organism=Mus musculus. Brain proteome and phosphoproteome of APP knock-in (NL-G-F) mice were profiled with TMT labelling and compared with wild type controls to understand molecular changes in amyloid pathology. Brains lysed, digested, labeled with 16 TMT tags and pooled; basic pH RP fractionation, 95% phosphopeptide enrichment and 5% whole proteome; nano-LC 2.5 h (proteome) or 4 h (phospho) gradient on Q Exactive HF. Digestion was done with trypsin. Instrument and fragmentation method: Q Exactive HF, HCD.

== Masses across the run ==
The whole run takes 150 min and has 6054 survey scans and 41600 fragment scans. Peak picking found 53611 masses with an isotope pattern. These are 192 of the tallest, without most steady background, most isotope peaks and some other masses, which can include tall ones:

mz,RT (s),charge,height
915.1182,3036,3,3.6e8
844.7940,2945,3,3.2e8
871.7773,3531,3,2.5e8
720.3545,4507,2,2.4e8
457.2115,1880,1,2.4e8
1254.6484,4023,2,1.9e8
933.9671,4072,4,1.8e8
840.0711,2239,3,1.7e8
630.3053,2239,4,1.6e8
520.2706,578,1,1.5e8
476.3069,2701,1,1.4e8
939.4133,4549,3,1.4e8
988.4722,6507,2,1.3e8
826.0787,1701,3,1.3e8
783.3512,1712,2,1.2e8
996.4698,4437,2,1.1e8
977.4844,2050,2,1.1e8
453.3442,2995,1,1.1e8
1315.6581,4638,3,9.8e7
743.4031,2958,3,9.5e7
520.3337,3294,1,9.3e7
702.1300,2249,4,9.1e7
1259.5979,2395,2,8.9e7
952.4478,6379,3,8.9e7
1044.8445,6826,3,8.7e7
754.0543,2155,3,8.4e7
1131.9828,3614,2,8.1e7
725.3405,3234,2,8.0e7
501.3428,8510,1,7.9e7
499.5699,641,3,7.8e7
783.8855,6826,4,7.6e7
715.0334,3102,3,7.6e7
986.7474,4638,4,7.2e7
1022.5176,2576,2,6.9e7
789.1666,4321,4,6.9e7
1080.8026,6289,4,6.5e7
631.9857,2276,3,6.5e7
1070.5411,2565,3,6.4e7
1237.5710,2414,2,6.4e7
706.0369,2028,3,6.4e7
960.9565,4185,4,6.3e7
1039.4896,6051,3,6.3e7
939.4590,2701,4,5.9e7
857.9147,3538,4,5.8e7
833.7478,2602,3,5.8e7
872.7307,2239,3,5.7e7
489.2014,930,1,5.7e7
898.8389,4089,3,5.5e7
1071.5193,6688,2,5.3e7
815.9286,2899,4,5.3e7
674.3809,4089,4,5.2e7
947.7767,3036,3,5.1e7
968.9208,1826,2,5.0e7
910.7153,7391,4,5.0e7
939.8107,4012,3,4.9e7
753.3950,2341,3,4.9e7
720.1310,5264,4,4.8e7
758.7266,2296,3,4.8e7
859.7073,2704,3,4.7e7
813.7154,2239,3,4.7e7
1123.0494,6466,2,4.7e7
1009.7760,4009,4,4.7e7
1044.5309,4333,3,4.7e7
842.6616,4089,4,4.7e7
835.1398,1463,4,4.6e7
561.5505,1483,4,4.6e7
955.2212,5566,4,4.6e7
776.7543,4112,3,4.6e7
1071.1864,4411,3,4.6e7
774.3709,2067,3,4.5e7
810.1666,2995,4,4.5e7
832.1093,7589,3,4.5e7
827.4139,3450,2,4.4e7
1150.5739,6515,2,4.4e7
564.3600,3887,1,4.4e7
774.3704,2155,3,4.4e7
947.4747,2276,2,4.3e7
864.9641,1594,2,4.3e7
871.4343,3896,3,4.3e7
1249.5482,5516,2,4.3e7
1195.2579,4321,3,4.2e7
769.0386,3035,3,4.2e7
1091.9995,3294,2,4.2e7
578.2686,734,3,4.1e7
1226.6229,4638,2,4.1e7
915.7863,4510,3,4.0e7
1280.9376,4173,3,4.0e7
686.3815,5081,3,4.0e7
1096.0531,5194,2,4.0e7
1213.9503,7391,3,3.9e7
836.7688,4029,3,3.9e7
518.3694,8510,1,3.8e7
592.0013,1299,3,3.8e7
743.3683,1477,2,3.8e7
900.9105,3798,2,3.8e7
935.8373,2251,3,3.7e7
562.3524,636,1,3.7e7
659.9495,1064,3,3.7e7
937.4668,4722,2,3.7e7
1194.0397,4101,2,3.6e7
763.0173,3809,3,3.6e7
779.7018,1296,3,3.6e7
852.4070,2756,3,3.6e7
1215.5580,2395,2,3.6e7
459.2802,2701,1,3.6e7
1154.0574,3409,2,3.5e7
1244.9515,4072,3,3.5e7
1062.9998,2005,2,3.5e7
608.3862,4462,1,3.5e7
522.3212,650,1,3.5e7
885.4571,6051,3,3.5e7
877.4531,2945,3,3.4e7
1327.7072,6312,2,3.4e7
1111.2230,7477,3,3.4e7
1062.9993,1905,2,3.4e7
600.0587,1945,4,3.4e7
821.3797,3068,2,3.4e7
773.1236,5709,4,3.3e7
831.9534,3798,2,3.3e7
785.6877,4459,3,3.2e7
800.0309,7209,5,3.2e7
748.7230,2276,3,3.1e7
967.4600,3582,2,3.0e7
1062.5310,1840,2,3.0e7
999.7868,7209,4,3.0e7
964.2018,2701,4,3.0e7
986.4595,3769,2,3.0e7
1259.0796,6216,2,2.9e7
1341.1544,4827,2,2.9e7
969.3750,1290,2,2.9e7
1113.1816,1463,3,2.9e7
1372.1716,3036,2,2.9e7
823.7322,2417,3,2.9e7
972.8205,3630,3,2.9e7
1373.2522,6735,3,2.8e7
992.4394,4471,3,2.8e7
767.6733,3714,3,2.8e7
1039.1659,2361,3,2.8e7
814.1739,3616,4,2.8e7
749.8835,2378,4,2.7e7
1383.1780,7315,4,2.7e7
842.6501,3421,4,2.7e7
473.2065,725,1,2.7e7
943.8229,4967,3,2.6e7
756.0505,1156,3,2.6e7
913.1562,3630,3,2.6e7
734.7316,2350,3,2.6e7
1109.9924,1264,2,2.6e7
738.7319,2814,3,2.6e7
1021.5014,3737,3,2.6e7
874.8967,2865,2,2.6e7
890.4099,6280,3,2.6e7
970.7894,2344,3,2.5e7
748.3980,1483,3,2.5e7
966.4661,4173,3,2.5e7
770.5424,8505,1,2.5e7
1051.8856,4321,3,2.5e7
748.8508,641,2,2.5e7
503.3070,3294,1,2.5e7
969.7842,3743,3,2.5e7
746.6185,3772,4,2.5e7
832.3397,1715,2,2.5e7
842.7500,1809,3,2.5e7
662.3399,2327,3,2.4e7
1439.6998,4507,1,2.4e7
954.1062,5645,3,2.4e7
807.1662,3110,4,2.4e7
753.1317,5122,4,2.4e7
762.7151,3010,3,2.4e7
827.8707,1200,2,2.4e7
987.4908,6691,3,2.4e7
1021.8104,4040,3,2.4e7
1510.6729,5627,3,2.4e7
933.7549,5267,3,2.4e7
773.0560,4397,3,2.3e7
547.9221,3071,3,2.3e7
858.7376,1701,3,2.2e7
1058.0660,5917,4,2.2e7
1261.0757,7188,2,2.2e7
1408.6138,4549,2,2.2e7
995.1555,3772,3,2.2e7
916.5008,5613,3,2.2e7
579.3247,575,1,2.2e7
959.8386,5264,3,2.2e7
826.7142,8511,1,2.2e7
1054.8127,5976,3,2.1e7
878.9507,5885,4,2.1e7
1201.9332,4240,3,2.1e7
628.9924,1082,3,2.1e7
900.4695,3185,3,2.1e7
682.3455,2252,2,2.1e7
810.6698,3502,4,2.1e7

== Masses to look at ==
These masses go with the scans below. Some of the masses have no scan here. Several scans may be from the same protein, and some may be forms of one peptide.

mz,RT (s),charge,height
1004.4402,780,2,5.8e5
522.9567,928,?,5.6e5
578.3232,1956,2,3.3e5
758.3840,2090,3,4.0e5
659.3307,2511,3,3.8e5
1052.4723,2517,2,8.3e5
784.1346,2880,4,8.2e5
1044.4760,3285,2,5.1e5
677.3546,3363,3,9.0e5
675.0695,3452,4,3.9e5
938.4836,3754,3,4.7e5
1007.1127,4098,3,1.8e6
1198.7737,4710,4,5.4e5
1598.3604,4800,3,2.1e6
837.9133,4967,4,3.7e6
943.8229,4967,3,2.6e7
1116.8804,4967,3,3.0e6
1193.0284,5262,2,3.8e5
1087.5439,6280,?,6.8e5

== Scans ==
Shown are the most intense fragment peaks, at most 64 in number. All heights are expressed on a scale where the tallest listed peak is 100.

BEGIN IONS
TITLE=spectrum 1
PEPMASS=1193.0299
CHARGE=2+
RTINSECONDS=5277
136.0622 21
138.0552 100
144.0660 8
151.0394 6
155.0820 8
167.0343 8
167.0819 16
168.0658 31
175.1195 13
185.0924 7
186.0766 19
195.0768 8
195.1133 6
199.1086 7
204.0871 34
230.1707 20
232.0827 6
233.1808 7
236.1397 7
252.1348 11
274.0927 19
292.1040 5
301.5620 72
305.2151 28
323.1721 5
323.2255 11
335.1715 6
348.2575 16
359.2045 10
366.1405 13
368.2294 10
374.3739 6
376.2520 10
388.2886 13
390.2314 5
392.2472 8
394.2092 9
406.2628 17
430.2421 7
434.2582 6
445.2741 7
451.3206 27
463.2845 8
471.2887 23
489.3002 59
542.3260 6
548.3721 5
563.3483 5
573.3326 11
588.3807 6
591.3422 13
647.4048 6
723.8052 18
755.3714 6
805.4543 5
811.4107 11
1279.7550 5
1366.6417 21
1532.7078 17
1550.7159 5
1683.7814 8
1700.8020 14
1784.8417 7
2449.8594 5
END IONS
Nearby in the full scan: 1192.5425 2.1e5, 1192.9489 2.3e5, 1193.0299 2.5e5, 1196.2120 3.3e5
What it could be:
1. [+304.2071]-TT[+79.9663]PAPS[+79.9663]PGSANESFFAPSR - high
Marked peaks: {"b2-H3PO4": 489.3002, "whole tag": 305.2151, "y13": 1366.6417, "y15-H3PO4": 1532.7078, "b1": 406.2628, "y17-H3PO4": 1700.8020, "y1": 175.1195, "y7": 811.4107, "y3": 359.2045, "y4": 430.2421, "b4": 755.3714}

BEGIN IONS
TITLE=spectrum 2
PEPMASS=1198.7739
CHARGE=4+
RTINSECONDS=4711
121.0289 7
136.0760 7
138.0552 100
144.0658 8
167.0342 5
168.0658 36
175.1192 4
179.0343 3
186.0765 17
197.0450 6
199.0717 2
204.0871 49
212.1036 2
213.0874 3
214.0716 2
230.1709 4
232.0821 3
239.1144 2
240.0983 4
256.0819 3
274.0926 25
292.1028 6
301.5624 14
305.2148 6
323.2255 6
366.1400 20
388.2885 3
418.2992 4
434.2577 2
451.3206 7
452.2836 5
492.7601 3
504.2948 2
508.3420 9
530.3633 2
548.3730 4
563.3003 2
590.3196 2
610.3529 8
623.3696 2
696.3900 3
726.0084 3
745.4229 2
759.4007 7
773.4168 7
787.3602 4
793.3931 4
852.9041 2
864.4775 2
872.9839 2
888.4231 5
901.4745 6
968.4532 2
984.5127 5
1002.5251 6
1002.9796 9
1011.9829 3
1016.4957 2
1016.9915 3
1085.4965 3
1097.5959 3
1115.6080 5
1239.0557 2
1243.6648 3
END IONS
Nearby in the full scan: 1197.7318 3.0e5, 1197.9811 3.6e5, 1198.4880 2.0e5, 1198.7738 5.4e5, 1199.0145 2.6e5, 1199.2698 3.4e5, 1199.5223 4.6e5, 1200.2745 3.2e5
What it could be: no confident match

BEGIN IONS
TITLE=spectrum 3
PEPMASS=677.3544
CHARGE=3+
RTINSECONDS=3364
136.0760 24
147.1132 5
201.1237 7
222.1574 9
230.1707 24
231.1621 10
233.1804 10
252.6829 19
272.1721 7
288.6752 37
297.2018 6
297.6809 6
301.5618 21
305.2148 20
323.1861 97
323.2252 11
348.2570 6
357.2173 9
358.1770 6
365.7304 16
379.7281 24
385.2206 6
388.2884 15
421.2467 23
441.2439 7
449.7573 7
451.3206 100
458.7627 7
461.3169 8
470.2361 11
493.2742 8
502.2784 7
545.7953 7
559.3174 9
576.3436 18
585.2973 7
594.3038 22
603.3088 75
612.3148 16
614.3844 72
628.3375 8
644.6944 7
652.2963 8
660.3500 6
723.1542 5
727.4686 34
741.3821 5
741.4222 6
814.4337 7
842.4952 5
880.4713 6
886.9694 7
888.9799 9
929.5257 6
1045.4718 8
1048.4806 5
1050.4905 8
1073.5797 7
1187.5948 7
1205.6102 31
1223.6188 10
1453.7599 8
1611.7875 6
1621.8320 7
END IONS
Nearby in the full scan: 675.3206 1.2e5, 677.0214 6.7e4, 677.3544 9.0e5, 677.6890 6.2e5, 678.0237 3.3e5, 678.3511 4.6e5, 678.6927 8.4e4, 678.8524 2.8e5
What it could be:
1. [+304.2071]-RDS[+79.9663]LTGSSDLYK[+304.2071] - very high
Marked peaks: {"y1": 451.3206, "b3-H3PO4++": 323.1861, "b9-H3PO4++": 603.3088, "y2": 614.3844, "b2++": 288.6752, "y3": 727.4686, "b9-H3PO4": 1205.6102, "imm Y": 136.0760, "b4-H3PO4++": 379.7281, "whole tag": 305.2148, "b2": 576.3436, "b5-H2O++": 470.2361, "b1++": 231.1621, "b2-NH3": 559.3174, "b1": 461.3169, "b9++": 652.2963, "b7-H3PO4++": 502.2784, "b6-H3PO4++": 458.7627, "y7": 1073.5797, "precursor-H3PO4+++": 644.6944, "b8-H3PO4++": 545.7953, "y5": 929.5257, "y4": 842.4952, "b11-H3PO4++": 741.3821}

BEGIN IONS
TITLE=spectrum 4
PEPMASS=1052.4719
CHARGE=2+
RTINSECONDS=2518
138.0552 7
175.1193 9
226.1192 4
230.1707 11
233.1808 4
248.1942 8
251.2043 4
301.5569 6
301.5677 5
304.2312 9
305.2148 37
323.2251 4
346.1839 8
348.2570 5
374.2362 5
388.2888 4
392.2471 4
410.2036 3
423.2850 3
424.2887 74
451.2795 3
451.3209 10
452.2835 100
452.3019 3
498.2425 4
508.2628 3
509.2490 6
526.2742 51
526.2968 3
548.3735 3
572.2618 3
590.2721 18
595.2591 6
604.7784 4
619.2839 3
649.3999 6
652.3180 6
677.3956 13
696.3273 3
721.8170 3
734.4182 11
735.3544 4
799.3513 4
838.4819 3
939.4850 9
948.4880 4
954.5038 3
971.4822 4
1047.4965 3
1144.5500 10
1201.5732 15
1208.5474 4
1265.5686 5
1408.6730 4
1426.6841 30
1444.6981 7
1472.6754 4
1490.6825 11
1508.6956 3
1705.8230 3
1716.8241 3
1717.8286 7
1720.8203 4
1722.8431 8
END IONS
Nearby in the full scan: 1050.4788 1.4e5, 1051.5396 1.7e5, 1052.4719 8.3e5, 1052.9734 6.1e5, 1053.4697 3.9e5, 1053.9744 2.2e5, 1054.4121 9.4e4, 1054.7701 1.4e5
What it could be:
1. [+304.2071]-FPQGPPSQM[+15.9949]GS[+79.9663]PM[+15.9949]GNR - moderate
2. [+304.2071]-FPQGPPS[+79.9663]QM[+15.9949]GSPM[+15.9949]GNR - very low
Marked peaks under the best match: {"b1": 452.2835, "a1": 424.2887, "y5-CH4SO": 526.2742, "whole tag": 305.2148, "y5": 590.2721, "b3": 677.3956, "b4": 734.4182, "y1": 175.1193, "y3": 346.1839, "a3": 649.3999, "int. PPSQ": 410.2036}

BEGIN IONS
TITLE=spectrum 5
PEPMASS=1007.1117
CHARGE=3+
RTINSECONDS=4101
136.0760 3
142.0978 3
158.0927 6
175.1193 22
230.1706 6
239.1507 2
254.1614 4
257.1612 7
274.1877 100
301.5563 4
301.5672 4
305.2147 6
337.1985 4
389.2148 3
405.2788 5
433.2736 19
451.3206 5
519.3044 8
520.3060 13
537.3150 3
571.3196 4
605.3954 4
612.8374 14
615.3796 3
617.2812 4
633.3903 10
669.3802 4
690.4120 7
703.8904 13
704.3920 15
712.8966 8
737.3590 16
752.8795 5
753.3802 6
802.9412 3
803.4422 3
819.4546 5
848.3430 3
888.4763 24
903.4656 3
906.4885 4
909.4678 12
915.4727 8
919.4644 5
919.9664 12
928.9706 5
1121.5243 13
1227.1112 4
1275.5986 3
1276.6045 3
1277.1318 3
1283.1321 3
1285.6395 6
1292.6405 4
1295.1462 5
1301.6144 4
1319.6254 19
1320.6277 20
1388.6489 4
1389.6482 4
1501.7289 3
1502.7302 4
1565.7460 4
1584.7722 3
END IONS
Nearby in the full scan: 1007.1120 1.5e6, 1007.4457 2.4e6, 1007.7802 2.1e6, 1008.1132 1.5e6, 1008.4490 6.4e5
What it could be:
1. [+304.2071]-QSLGES[+79.9663]PRT[+79.9663]LS[+79.9663]PTPSAEGYQDVR - moderate
Marked peaks: {"y2": 274.1877, "b6-H3PO4": 888.4763, "y1": 175.1193, "y12 isotope": 1320.6277, "y12": 1319.6254, "b1": 433.2736, "y6": 737.3590, "y10": 1121.5243, "b2": 520.3060, "b3": 633.3903, "b4": 690.4120, "y2-NH3": 257.1612, "y1-NH3": 158.0927, "whole tag": 305.2147, "a1": 405.2788, "b5": 819.4546, "y13-H3PO4 isotope": 1389.6482, "y12-H2O": 1301.6144, "y14-H3PO4 isotope": 1502.7302, "a3": 605.3954, "int. PR": 254.1614, "b8-H3PO4++": 571.3196, "y13-H3PO4": 1388.6489, "b3-H2O": 615.3796, "y14-H3PO4": 1501.7289, "y3": 389.2148, "imm Y": 136.0760}

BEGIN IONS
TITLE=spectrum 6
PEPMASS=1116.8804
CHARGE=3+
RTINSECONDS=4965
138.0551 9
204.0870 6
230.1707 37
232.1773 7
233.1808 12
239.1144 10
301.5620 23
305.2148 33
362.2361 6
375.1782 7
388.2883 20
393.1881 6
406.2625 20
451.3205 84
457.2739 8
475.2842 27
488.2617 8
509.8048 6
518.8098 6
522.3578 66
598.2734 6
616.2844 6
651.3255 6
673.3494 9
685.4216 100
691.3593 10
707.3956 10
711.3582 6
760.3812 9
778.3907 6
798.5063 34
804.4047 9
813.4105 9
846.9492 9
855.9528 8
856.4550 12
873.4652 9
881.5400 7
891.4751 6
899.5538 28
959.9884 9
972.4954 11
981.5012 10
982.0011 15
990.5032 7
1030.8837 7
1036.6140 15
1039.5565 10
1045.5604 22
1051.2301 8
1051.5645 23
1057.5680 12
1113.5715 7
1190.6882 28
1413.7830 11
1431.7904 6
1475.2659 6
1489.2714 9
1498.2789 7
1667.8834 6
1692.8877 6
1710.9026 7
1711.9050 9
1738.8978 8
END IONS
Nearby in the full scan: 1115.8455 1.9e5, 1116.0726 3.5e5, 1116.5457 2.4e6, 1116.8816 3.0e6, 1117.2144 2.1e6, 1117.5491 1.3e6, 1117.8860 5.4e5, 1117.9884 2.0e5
What it could be:
1. [+304.2071]-TS[+79.9663]SESIYSRPGSSIPGS[+79.9663]PGHTIYAK[+304.2071] at M+1 - low
2. [+304.2071]-TSSES[+79.9663]IYSRPGSSIPGS[+79.9663]PGHTIYAK[+304.2071] at M+1 - very low
3. [+304.2071]-TSS[+79.9663]ESIYSRPGSSIPGS[+79.9663]PGHTIYAK[+304.2071] at M+1 - very low
Marked peaks under the best match: {"y3": 685.4216, "y1": 451.3205, "y2": 522.3578, "y4": 798.5063, "whole tag": 305.2148, "y5": 899.5538, "y8": 1190.6882, "b2-H3PO4": 475.2842, "b1": 406.2625, "y6": 1036.6140, "y11-H3PO4": 1413.7830, "b4-H3PO4": 691.3593, "y11-H3PO4++": 707.3956, "int. HT": 239.1144, "b13-H3PO4++": 813.4105, "b14-H3PO4": 1738.8978, "y5-H2O": 881.5400, "y6-H2O++": 509.8048, "int. PGHT": 393.1881, "b6-H3PO4": 891.4751, "y6++": 518.8098, "b5-H3PO4": 778.3907}

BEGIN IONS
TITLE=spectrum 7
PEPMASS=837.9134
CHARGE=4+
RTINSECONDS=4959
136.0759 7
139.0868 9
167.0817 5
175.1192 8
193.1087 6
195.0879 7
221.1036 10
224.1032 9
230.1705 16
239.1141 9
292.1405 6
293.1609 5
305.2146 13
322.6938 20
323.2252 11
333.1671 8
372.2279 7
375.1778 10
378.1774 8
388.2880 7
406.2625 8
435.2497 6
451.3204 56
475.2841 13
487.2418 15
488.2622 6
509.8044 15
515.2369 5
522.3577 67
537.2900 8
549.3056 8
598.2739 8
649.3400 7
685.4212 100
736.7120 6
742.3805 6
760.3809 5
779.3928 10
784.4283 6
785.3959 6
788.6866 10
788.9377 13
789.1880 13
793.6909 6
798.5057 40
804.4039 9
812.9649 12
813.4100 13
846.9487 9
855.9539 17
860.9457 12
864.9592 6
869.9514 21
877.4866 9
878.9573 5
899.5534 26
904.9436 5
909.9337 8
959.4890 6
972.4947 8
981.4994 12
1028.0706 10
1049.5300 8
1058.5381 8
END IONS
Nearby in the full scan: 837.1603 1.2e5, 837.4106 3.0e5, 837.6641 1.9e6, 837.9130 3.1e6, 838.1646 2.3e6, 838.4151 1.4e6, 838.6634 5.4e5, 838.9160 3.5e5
What it could be:
1. [+304.2071]-TS[+79.9663]SESIYSRPGSSIPGS[+79.9663]PGHTIYAK[+304.2071] at M+1 - low
2. [+304.2071]-TSS[+79.9663]ESIYSRPGSSIPGS[+79.9663]PGHTIYAK[+304.2071] at M+1 - very low
3. [+304.2071]-TSSES[+79.9663]IYSRPGSSIPGS[+79.9663]PGHTIYAK[+304.2071] at M+1 - very low
Marked peaks under the best match: {"y3": 685.4212, "y2": 522.3577, "y1": 451.3204, "y4": 798.5057, "y5": 899.5534, "b14-H3PO4++": 869.9514, "y6-H2O++": 509.8044, "b13-H3PO4++": 813.4100, "b2-H3PO4": 475.2841, "whole tag": 305.2146, "int. HT-H2O": 221.1036, "int. HT": 239.1141, "b1": 406.2625, "b14-H2O++": 909.9337, "imm Y": 136.0759, "int. GH": 195.0879, "b9-H3PO4++": 649.3400, "int. PGH": 292.1405}

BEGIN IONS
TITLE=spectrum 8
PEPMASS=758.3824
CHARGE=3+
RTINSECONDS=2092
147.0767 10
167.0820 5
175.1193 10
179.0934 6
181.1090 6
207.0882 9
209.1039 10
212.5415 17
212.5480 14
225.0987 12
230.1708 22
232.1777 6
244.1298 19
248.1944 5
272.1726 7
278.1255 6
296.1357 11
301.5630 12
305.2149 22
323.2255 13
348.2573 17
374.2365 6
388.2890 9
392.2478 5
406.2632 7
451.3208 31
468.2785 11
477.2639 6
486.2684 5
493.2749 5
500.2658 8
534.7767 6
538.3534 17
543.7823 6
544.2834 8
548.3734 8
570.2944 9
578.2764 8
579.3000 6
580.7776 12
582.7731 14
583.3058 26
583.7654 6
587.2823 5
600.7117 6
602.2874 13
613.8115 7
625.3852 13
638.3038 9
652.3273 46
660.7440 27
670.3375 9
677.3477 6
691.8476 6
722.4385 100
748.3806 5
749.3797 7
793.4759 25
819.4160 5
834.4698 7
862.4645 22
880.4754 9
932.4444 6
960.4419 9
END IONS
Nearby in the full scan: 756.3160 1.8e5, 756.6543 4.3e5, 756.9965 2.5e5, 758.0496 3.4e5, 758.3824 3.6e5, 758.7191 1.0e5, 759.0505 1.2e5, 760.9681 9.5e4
What it could be:
1. [+304.2071]-YDS[+79.9663]PLHSASHAPSSK[+304.2071] at M+1 - very high
Marked peaks: {"y4": 722.4385, "b3-H3PO4": 652.3273, "y1": 451.3208, "b2": 583.3058, "y5": 793.4759, "whole tag": 305.2149, "b5-H3PO4": 862.4645, "y2": 538.3534, "y14+++": 602.2874, "y3": 625.3852, "int. HS": 225.0987, "b1": 468.2785, "int. HSA": 296.1357, "int. HA": 209.1039, "b5": 960.4419, "int. HS-H2O": 207.0882, "b7-H3PO4++ isotope": 544.2834, "b6-H3PO4++": 500.2658, "b4-H3PO4": 749.3797, "b8-H3PO4++": 579.3000, "b7-H3PO4++": 543.7823, "a5": 932.4444, "int. HSA-H2O": 278.1255, "b7-H2O++": 583.7654, "int. HA-CO": 181.1090}

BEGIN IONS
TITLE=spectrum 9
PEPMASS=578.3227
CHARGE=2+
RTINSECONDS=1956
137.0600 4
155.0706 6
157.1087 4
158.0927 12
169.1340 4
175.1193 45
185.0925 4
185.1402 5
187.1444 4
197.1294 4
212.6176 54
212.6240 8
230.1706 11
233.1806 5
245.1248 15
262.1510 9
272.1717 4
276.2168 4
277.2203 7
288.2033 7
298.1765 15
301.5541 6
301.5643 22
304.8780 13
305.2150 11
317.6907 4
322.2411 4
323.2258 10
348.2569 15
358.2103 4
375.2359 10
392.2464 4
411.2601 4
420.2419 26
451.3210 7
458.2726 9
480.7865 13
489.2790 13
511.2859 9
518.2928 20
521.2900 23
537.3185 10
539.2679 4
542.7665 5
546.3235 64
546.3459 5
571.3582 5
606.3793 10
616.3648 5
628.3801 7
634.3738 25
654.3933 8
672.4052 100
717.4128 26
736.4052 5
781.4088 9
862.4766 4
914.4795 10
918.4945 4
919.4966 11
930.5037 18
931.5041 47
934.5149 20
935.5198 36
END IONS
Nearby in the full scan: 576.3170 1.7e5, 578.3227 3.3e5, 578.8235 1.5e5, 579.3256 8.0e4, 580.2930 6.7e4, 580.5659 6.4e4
What it could be:
1. [+304.2071]-DTLM[+15.9949]ISR - very high
Marked peaks: {"y6-CH4SO": 672.4052, "precursor-CH4SO++": 546.3235, "y1": 175.1193, "b4-CH4SO": 717.4128, "b1": 420.2419, "b3": 634.3738, "b2": 521.2900, "y2-NH3": 245.1248, "y1-NH3": 158.0927, "whole tag": 305.2150, "y3": 375.2359, "a3": 606.3793, "y2": 262.1510, "b4": 781.4088, "y4-CH4SO": 458.2726, "y5-CH4SO": 571.3582, "y6": 736.4052, "b3-H2O": 616.3648, "y1-H2O": 157.1087, "y3-NH3": 358.2103, "a1": 392.2464}

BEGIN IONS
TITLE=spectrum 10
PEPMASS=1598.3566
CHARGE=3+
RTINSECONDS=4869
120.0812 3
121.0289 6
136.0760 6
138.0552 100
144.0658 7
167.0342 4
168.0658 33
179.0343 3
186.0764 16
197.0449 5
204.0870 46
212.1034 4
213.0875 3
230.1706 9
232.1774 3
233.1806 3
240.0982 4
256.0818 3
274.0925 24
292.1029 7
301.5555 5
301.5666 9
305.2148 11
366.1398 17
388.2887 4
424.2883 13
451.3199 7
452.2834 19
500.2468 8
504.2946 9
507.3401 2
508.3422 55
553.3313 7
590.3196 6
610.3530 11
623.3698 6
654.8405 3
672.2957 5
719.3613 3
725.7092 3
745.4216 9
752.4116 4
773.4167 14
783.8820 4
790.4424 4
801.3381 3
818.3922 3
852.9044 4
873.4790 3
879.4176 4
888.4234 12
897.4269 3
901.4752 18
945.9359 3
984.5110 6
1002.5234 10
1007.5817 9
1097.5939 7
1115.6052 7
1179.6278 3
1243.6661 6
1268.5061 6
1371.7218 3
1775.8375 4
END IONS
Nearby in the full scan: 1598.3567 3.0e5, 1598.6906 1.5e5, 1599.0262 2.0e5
What it could be:
1. [+304.2071]-FTGYQTIQQQS[+79.9663]SSETEGEGGNTADASS[+79.9663]EEEGDRVEDGK[+304.2071] at M+1 - very low
2. [+304.2071]-FTGYQTIQQQSS[+79.9663]SETEGEGGNTADASS[+79.9663]EEEGDRVEDGK[+304.2071] at M+1 - very low
3. [+304.2071]-FTGYQTIQQQSSS[+79.9663]ETEGEGGNTADASS[+79.9663]EEEGDRVEDGK[+304.2071] at M+1 - very low
4. [+304.2071]-FTGYQTIQQQSSSET[+79.9663]EGEGGNTADASS[+79.9663]EEEGDRVEDGK[+304.2071] at M+1 - very low
Marked peaks under the best match: {"y2": 508.3422, "b1": 452.2834, "b5": 901.4752, "b4": 773.4167, "a1": 424.2883, "b3": 610.3530, "whole tag": 305.2148, "b6": 1002.5234, "y6++": 504.2946, "a4": 745.4216, "y6": 1007.5817, "int. DRVE": 500.2468, "b2": 553.3313, "b7": 1115.6052, "b7-H2O": 1097.5939, "y1": 451.3199, "y3": 623.3698, "b6-H2O": 984.5110, "imm Y": 136.0760, "y8++": 590.3196, "b8": 1243.6661, "y11++": 783.8820, "y4": 752.4116, "y14-H3PO4++": 897.4269, "y12-H3PO4++": 818.3922, "imm F": 120.0812, "b9": 1371.7218, "y9++": 654.8405, "y8": 1179.6278, "y10++": 719.3613, "a5": 873.4790}

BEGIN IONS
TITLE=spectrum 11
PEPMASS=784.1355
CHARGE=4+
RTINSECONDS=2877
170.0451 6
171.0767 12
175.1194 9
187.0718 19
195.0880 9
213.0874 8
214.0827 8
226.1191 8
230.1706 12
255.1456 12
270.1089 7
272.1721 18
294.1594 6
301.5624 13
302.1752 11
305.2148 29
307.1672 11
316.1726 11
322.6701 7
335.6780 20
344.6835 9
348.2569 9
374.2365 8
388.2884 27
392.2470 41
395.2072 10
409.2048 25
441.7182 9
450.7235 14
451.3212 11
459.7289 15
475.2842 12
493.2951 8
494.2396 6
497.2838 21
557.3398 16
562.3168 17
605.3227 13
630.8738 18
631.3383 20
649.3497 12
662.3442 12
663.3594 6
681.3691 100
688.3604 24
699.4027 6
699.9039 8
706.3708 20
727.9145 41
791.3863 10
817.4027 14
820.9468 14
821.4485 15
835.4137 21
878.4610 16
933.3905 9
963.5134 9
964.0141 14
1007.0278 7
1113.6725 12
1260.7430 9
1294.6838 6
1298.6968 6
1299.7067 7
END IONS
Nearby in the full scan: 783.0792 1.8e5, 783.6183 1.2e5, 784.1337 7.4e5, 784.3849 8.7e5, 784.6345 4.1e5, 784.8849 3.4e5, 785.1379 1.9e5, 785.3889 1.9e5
What it could be:
1. [+304.2071]-STS[+79.9663]SGETSSGLDADGHFK[+304.2071]PSPQPR - moderate
2. [+304.2071]-STSS[+79.9663]GETSSGLDADGHFK[+304.2071]PSPQPR - very low
Marked peaks under the best match: {"y6": 681.3691, "b1": 392.2470, "y10++": 727.9145, "whole tag": 305.2148, "y4": 497.2838, "b6-H3PO4": 835.4137, "b5-H3PO4": 706.3708, "int. GE": 187.0718, "y8++": 630.8738, "y2": 272.1721, "b3-H3PO4": 562.3168, "y13++": 878.4610, "y7++": 557.3398, "y12++ isotope": 821.4485, "y12++": 820.9468, "y15++ isotope": 964.0141, "y2-NH3": 255.1456, "y7": 1113.6725, "b2-H2O": 475.2842, "b4-H3PO4": 649.3497, "y8": 1260.7430, "int. GH": 195.0880, "y15++": 963.5134, "y1": 175.1194, "b6": 933.3905, "b2": 493.2951, "y9++ isotope": 699.9039, "int. PQ": 226.1191, "y16++": 1007.0278, "y9++": 699.4027, "y6-H2O": 663.3594}

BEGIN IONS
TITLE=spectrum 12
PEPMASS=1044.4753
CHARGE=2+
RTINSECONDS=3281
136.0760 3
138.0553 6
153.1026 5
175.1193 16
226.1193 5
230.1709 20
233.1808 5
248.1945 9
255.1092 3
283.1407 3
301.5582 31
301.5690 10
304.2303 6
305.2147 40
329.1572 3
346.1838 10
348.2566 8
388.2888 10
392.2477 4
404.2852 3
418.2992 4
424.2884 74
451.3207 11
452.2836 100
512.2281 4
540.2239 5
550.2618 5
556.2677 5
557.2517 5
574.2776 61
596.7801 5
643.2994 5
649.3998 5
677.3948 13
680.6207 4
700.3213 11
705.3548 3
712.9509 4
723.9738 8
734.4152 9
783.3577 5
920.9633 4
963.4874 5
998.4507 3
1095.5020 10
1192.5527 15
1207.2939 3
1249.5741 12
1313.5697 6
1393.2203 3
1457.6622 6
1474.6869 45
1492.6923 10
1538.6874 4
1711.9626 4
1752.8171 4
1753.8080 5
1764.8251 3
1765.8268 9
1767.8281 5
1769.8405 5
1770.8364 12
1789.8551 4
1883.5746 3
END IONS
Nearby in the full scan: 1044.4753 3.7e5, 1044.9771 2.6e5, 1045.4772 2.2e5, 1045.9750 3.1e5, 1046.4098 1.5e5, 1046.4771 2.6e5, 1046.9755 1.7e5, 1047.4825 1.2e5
What it could be:
1. [+304.2071]-FPQGPPSQM[+15.9949]GS[+79.9663]PMGNR - very high
Marked peaks: {"b1": 452.2836, "a1": 424.2884, "y5": 574.2776, "whole tag": 305.2147, "y1": 175.1193, "b3": 677.3948, "y7-H3PO4": 700.3213, "y3": 346.1838, "b4": 734.4152, "y13-H3PO4": 1313.5697, "y6-H3PO4": 643.2994, "y5-NH3": 557.2517, "a3": 649.3998, "int. PQ": 226.1193, "y15-H3PO4": 1538.6874, "int. PQG": 283.1407, "y3-NH3": 329.1572}

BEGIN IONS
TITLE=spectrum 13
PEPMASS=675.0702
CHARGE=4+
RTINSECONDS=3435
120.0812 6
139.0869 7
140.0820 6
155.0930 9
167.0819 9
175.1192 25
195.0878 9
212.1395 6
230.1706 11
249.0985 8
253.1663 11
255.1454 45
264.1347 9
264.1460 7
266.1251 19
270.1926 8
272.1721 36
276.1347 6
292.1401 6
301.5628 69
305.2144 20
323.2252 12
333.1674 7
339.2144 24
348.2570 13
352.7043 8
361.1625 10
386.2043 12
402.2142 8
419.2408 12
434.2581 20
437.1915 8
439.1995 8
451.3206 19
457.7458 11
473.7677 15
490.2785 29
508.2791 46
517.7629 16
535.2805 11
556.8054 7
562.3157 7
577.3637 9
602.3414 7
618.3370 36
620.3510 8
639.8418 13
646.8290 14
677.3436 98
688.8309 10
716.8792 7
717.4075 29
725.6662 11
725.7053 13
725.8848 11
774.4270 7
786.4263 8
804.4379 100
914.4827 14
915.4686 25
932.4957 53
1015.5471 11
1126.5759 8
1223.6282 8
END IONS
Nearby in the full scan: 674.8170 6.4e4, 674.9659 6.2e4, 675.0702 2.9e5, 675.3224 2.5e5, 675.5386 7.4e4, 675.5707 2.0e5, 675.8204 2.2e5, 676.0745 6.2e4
What it could be:
1. [+304.2071]-EQDLRS[+79.9663]PPS[+79.9663]PGHQSVQAFPR - very high
Marked peaks: {"y7": 804.4379, "b3": 677.3436, "y8": 932.4957, "b6-H3PO4++": 508.2791, "y2-NH3": 255.1454, "y5": 618.3370, "y2": 272.1721, "y4": 490.2785, "y6": 717.4075, "y8-NH3": 915.4686, "y1": 175.1192, "b1": 434.2581, "whole tag": 305.2144, "int. HQ": 266.1251, "b5++": 473.7677, "y12-H3PO4++": 646.8290, "y8-H2O": 914.4827, "int. SVQA": 386.2043, "y3": 419.2408, "y9++": 535.2805, "y8-H2O++": 457.7458, "b6-H3PO4": 1015.5471, "b9-H3PO4++": 688.8309, "int. GH": 195.0878, "int. LRS[+79.9663]": 437.1915, "int. LR": 270.1926, "y11": 1223.6282, "y3-NH3": 402.2142, "y10": 1126.5759, "y7-H2O": 786.4263, "b7-H3PO4++": 556.8054, "b2": 562.3157, "imm F": 120.0812, "int. PGH": 292.1401}

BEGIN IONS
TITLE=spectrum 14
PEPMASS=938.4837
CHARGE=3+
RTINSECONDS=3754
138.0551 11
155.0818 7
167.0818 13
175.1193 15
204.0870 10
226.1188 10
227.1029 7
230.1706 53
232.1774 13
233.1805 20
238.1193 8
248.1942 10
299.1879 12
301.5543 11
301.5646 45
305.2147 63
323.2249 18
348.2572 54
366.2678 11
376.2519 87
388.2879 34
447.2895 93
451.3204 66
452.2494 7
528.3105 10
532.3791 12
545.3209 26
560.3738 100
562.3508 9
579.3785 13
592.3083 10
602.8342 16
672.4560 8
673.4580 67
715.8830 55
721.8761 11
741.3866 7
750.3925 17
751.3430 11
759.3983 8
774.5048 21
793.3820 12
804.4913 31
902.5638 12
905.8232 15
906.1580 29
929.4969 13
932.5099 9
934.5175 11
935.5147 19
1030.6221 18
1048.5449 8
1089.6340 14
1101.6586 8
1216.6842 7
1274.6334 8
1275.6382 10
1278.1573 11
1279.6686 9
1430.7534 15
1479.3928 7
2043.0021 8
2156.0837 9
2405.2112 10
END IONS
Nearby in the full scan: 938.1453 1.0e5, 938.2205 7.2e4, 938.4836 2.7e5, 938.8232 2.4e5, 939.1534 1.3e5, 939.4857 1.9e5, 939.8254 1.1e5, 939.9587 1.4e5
What it could be:
1. [+304.2071]-AALLTQQADS[+79.9663]PEDREPQQK[+304.2071] - very high
Marked peaks: {"b3": 560.3738, "b2": 447.2895, "b1": 376.2519, "b4": 673.4580, "y1": 451.3204, "whole tag": 305.2147, "y9++": 715.8830, "a1": 348.2572, "y4": 804.4913, "precursor-H3PO4+++ isotope": 906.1580, "y6++": 545.3209, "b5": 774.5048, "b7": 1030.6221, "y10-H3PO4++": 750.3925, "y7++": 602.8342, "y9": 1430.7534, "precursor-H3PO4+++": 905.8232, "y6": 1089.6340, "y2": 579.3785, "b6": 902.5638, "a3": 532.3791, "int. PQ": 226.1188, "y2-NH3": 562.3508, "y16-H3PO4": 2156.0837, "b8": 1101.6586, "y15-H3PO4": 2043.0021, "int. PE": 227.1029, "b9": 1216.6842}

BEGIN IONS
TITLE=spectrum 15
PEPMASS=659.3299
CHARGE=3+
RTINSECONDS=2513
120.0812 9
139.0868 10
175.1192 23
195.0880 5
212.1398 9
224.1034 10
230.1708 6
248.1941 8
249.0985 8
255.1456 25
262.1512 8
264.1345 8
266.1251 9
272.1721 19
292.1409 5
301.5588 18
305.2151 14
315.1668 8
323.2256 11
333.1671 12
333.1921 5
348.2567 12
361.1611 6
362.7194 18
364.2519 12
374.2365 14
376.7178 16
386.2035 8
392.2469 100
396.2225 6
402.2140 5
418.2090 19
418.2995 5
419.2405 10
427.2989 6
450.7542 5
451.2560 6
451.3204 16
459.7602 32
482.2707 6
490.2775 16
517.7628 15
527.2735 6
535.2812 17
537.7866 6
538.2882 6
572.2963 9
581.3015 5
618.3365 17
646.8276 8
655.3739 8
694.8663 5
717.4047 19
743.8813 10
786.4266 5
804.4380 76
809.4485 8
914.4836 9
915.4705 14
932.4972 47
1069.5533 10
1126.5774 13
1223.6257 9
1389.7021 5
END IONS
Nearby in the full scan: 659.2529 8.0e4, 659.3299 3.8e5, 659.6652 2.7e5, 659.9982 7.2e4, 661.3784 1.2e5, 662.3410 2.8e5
Relative to scan 13, the neutral mass is about 721.28 Da lighter. Recurring here: that scan's y4, y5, y6, y7, y8, y9++, y10 and y11.
What it could be:
1. [+304.2071]-SPPS[+79.9663]PGHQSVQAFPR - very high
Marked peaks: {"b1": 392.2469, "y7": 804.4380, "y8": 932.4972, "y2-NH3": 255.1456, "y1": 175.1192, "y2": 272.1721, "y6": 717.4047, "y5": 618.3365, "y9++": 535.2812, "y4": 490.2775, "whole tag": 305.2151, "y8-NH3": 915.4705, "y10": 1126.5774, "a1": 364.2519, "y14-H3PO4++": 743.8813, "y3": 419.2405, "y9": 1069.5533, "int. HQ": 266.1251, "imm F": 120.0812, "y8-H2O": 914.4836, "y11": 1223.6257, "b4-H3PO4": 655.3739, "int. QSV": 315.1668, "b6-H3PO4": 809.4485, "y12-H3PO4++": 646.8276, "int. SVQA": 386.2035, "b8-H3PO4++ isotope": 538.2882, "b8-H3PO4++": 537.7866, "y3-NH3": 402.2140, "int. PGH": 292.1409, "y13-H3PO4": 1389.7021, "y7-H2O": 786.4266, "b9-H3PO4++": 581.3015, "b11-H3PO4++": 694.8663, "int. GH": 195.0880}

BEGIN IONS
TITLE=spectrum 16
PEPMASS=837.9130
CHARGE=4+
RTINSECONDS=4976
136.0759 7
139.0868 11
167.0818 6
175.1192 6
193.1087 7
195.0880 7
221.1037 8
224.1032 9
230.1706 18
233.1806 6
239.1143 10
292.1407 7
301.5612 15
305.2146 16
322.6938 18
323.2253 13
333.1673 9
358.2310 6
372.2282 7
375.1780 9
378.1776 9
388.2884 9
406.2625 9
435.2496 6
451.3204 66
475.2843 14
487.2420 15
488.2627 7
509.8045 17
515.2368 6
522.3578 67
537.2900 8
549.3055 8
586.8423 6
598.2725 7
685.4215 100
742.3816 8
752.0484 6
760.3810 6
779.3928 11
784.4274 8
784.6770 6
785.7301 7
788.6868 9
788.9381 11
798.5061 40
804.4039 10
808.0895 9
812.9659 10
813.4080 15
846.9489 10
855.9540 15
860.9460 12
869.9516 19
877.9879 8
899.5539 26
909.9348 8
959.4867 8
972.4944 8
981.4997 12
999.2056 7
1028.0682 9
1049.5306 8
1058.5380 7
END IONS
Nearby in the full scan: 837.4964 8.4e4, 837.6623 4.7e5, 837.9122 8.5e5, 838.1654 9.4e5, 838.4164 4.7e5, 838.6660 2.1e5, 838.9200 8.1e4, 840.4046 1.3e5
What it could be:
1. [+304.2071]-TS[+79.9663]SESIYSRPGSSIPGS[+79.9663]PGHTIYAK[+304.2071] at M+1 - very low
2. [+304.2071]-TSS[+79.9663]ESIYSRPGSSIPGS[+79.9663]PGHTIYAK[+304.2071] at M+1 - very low
3. [+304.2071]-TSSES[+79.9663]IYSRPGSSIPGS[+79.9663]PGHTIYAK[+304.2071] at M+1 - very low
Marked peaks under the best match: {"y3": 685.4215, "y2": 522.3578, "y1": 451.3204, "y4": 798.5061, "y5": 899.5539, "b14-H3PO4++": 869.9516, "y6-H2O++": 509.8045, "whole tag": 305.2146, "b13-H3PO4++": 813.4080, "b2-H3PO4": 475.2843, "int. HT": 239.1143, "b1": 406.2625, "int. HT-H2O": 221.1037, "b14-H2O++": 909.9348, "int. PGH": 292.1407, "int. GH": 195.0880, "imm Y": 136.0759, "y8-H2O++": 586.8423}

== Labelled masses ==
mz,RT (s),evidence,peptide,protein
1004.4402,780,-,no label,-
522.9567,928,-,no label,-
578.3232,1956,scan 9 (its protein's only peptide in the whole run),[+304.2071]-DTLM[+15.9949]ISR,Anti-dectin-1 15E2 heavy chain (A0A097PUH2) (rests on one peptide)
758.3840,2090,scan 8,[+304.2071]-YDS[+79.9663]PLHSASHAPSSK[+304.2071] at M+1,Ablim1
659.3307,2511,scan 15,[+304.2071]-SPPS[+79.9663]PGHQSVQAFPR,Aatk
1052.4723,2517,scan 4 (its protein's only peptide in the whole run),[+304.2071]-FPQGPPSQM[+15.9949]GS[+79.9663]PM[+15.9949]GNR (site uncertain),Pspc1 (rests on one peptide)
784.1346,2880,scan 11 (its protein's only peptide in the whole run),[+304.2071]-STS[+79.9663]SGETSSGLDADGHFK[+304.2071]PSPQPR (site uncertain),Map9 (rests on one peptide)
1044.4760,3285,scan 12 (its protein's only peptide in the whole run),[+304.2071]-FPQGPPSQM[+15.9949]GS[+79.9663]PMGNR,Pspc1 (rests on one peptide)
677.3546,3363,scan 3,[+304.2071]-RDS[+79.9663]LTGSSDLYK[+304.2071],Pum1
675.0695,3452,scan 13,[+304.2071]-EQDLRS[+79.9663]PPS[+79.9663]PGHQSVQAFPR,Aatk
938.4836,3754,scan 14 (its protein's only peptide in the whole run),[+304.2071]-AALLTQQADS[+79.9663]PEDREPQQK[+304.2071],Elac2 (rests on one peptide)
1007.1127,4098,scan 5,[+304.2071]-QSLGES[+79.9663]PRT[+79.9663]LS[+79.9663]PTPSAEGYQDVR (uncertain),"Ablim1, if the peptide is right"
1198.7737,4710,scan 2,no label,-
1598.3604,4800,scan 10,[+304.2071]-FTGYQTIQQQS[+79.9663]SSETEGEGGNTADASS[+79.9663]EEEGDRVEDGK[+304.2071] at M+1 (only a guess),"Hdgfl3, if the peptide is right"
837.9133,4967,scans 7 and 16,[+304.2071]-TS[+79.9663]SESIYSRPGSSIPGS[+79.9663]PGHTIYAK[+304.2071] at M+1 (only a guess),"Ablim1, if the peptide is right"
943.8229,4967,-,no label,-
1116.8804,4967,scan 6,[+304.2071]-TS[+79.9663]SESIYSRPGSSIPGS[+79.9663]PGHTIYAK[+304.2071] at M+1 (site uncertain),Ablim1
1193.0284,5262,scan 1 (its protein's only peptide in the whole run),[+304.2071]-TT[+79.9663]PAPS[+79.9663]PGSANESFFAPSR,Mid1ip1 (rests on one peptide)
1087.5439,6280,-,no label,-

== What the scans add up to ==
- Scans 6 and 8: 2 peptides of Actin-binding LIM protein 1 (Ablim1, Q8K4G5). These scans cover residues 395-419 and 721-735 of its 861 residues. Scans 5, 7 and 16 may belong here too.
- Scans 13 and 15: 2 peptides of Serine/threonine-protein kinase LMTK1 (Aatk, Q80YE4). These scans cover residues 1027-1046 of its 1365 residues.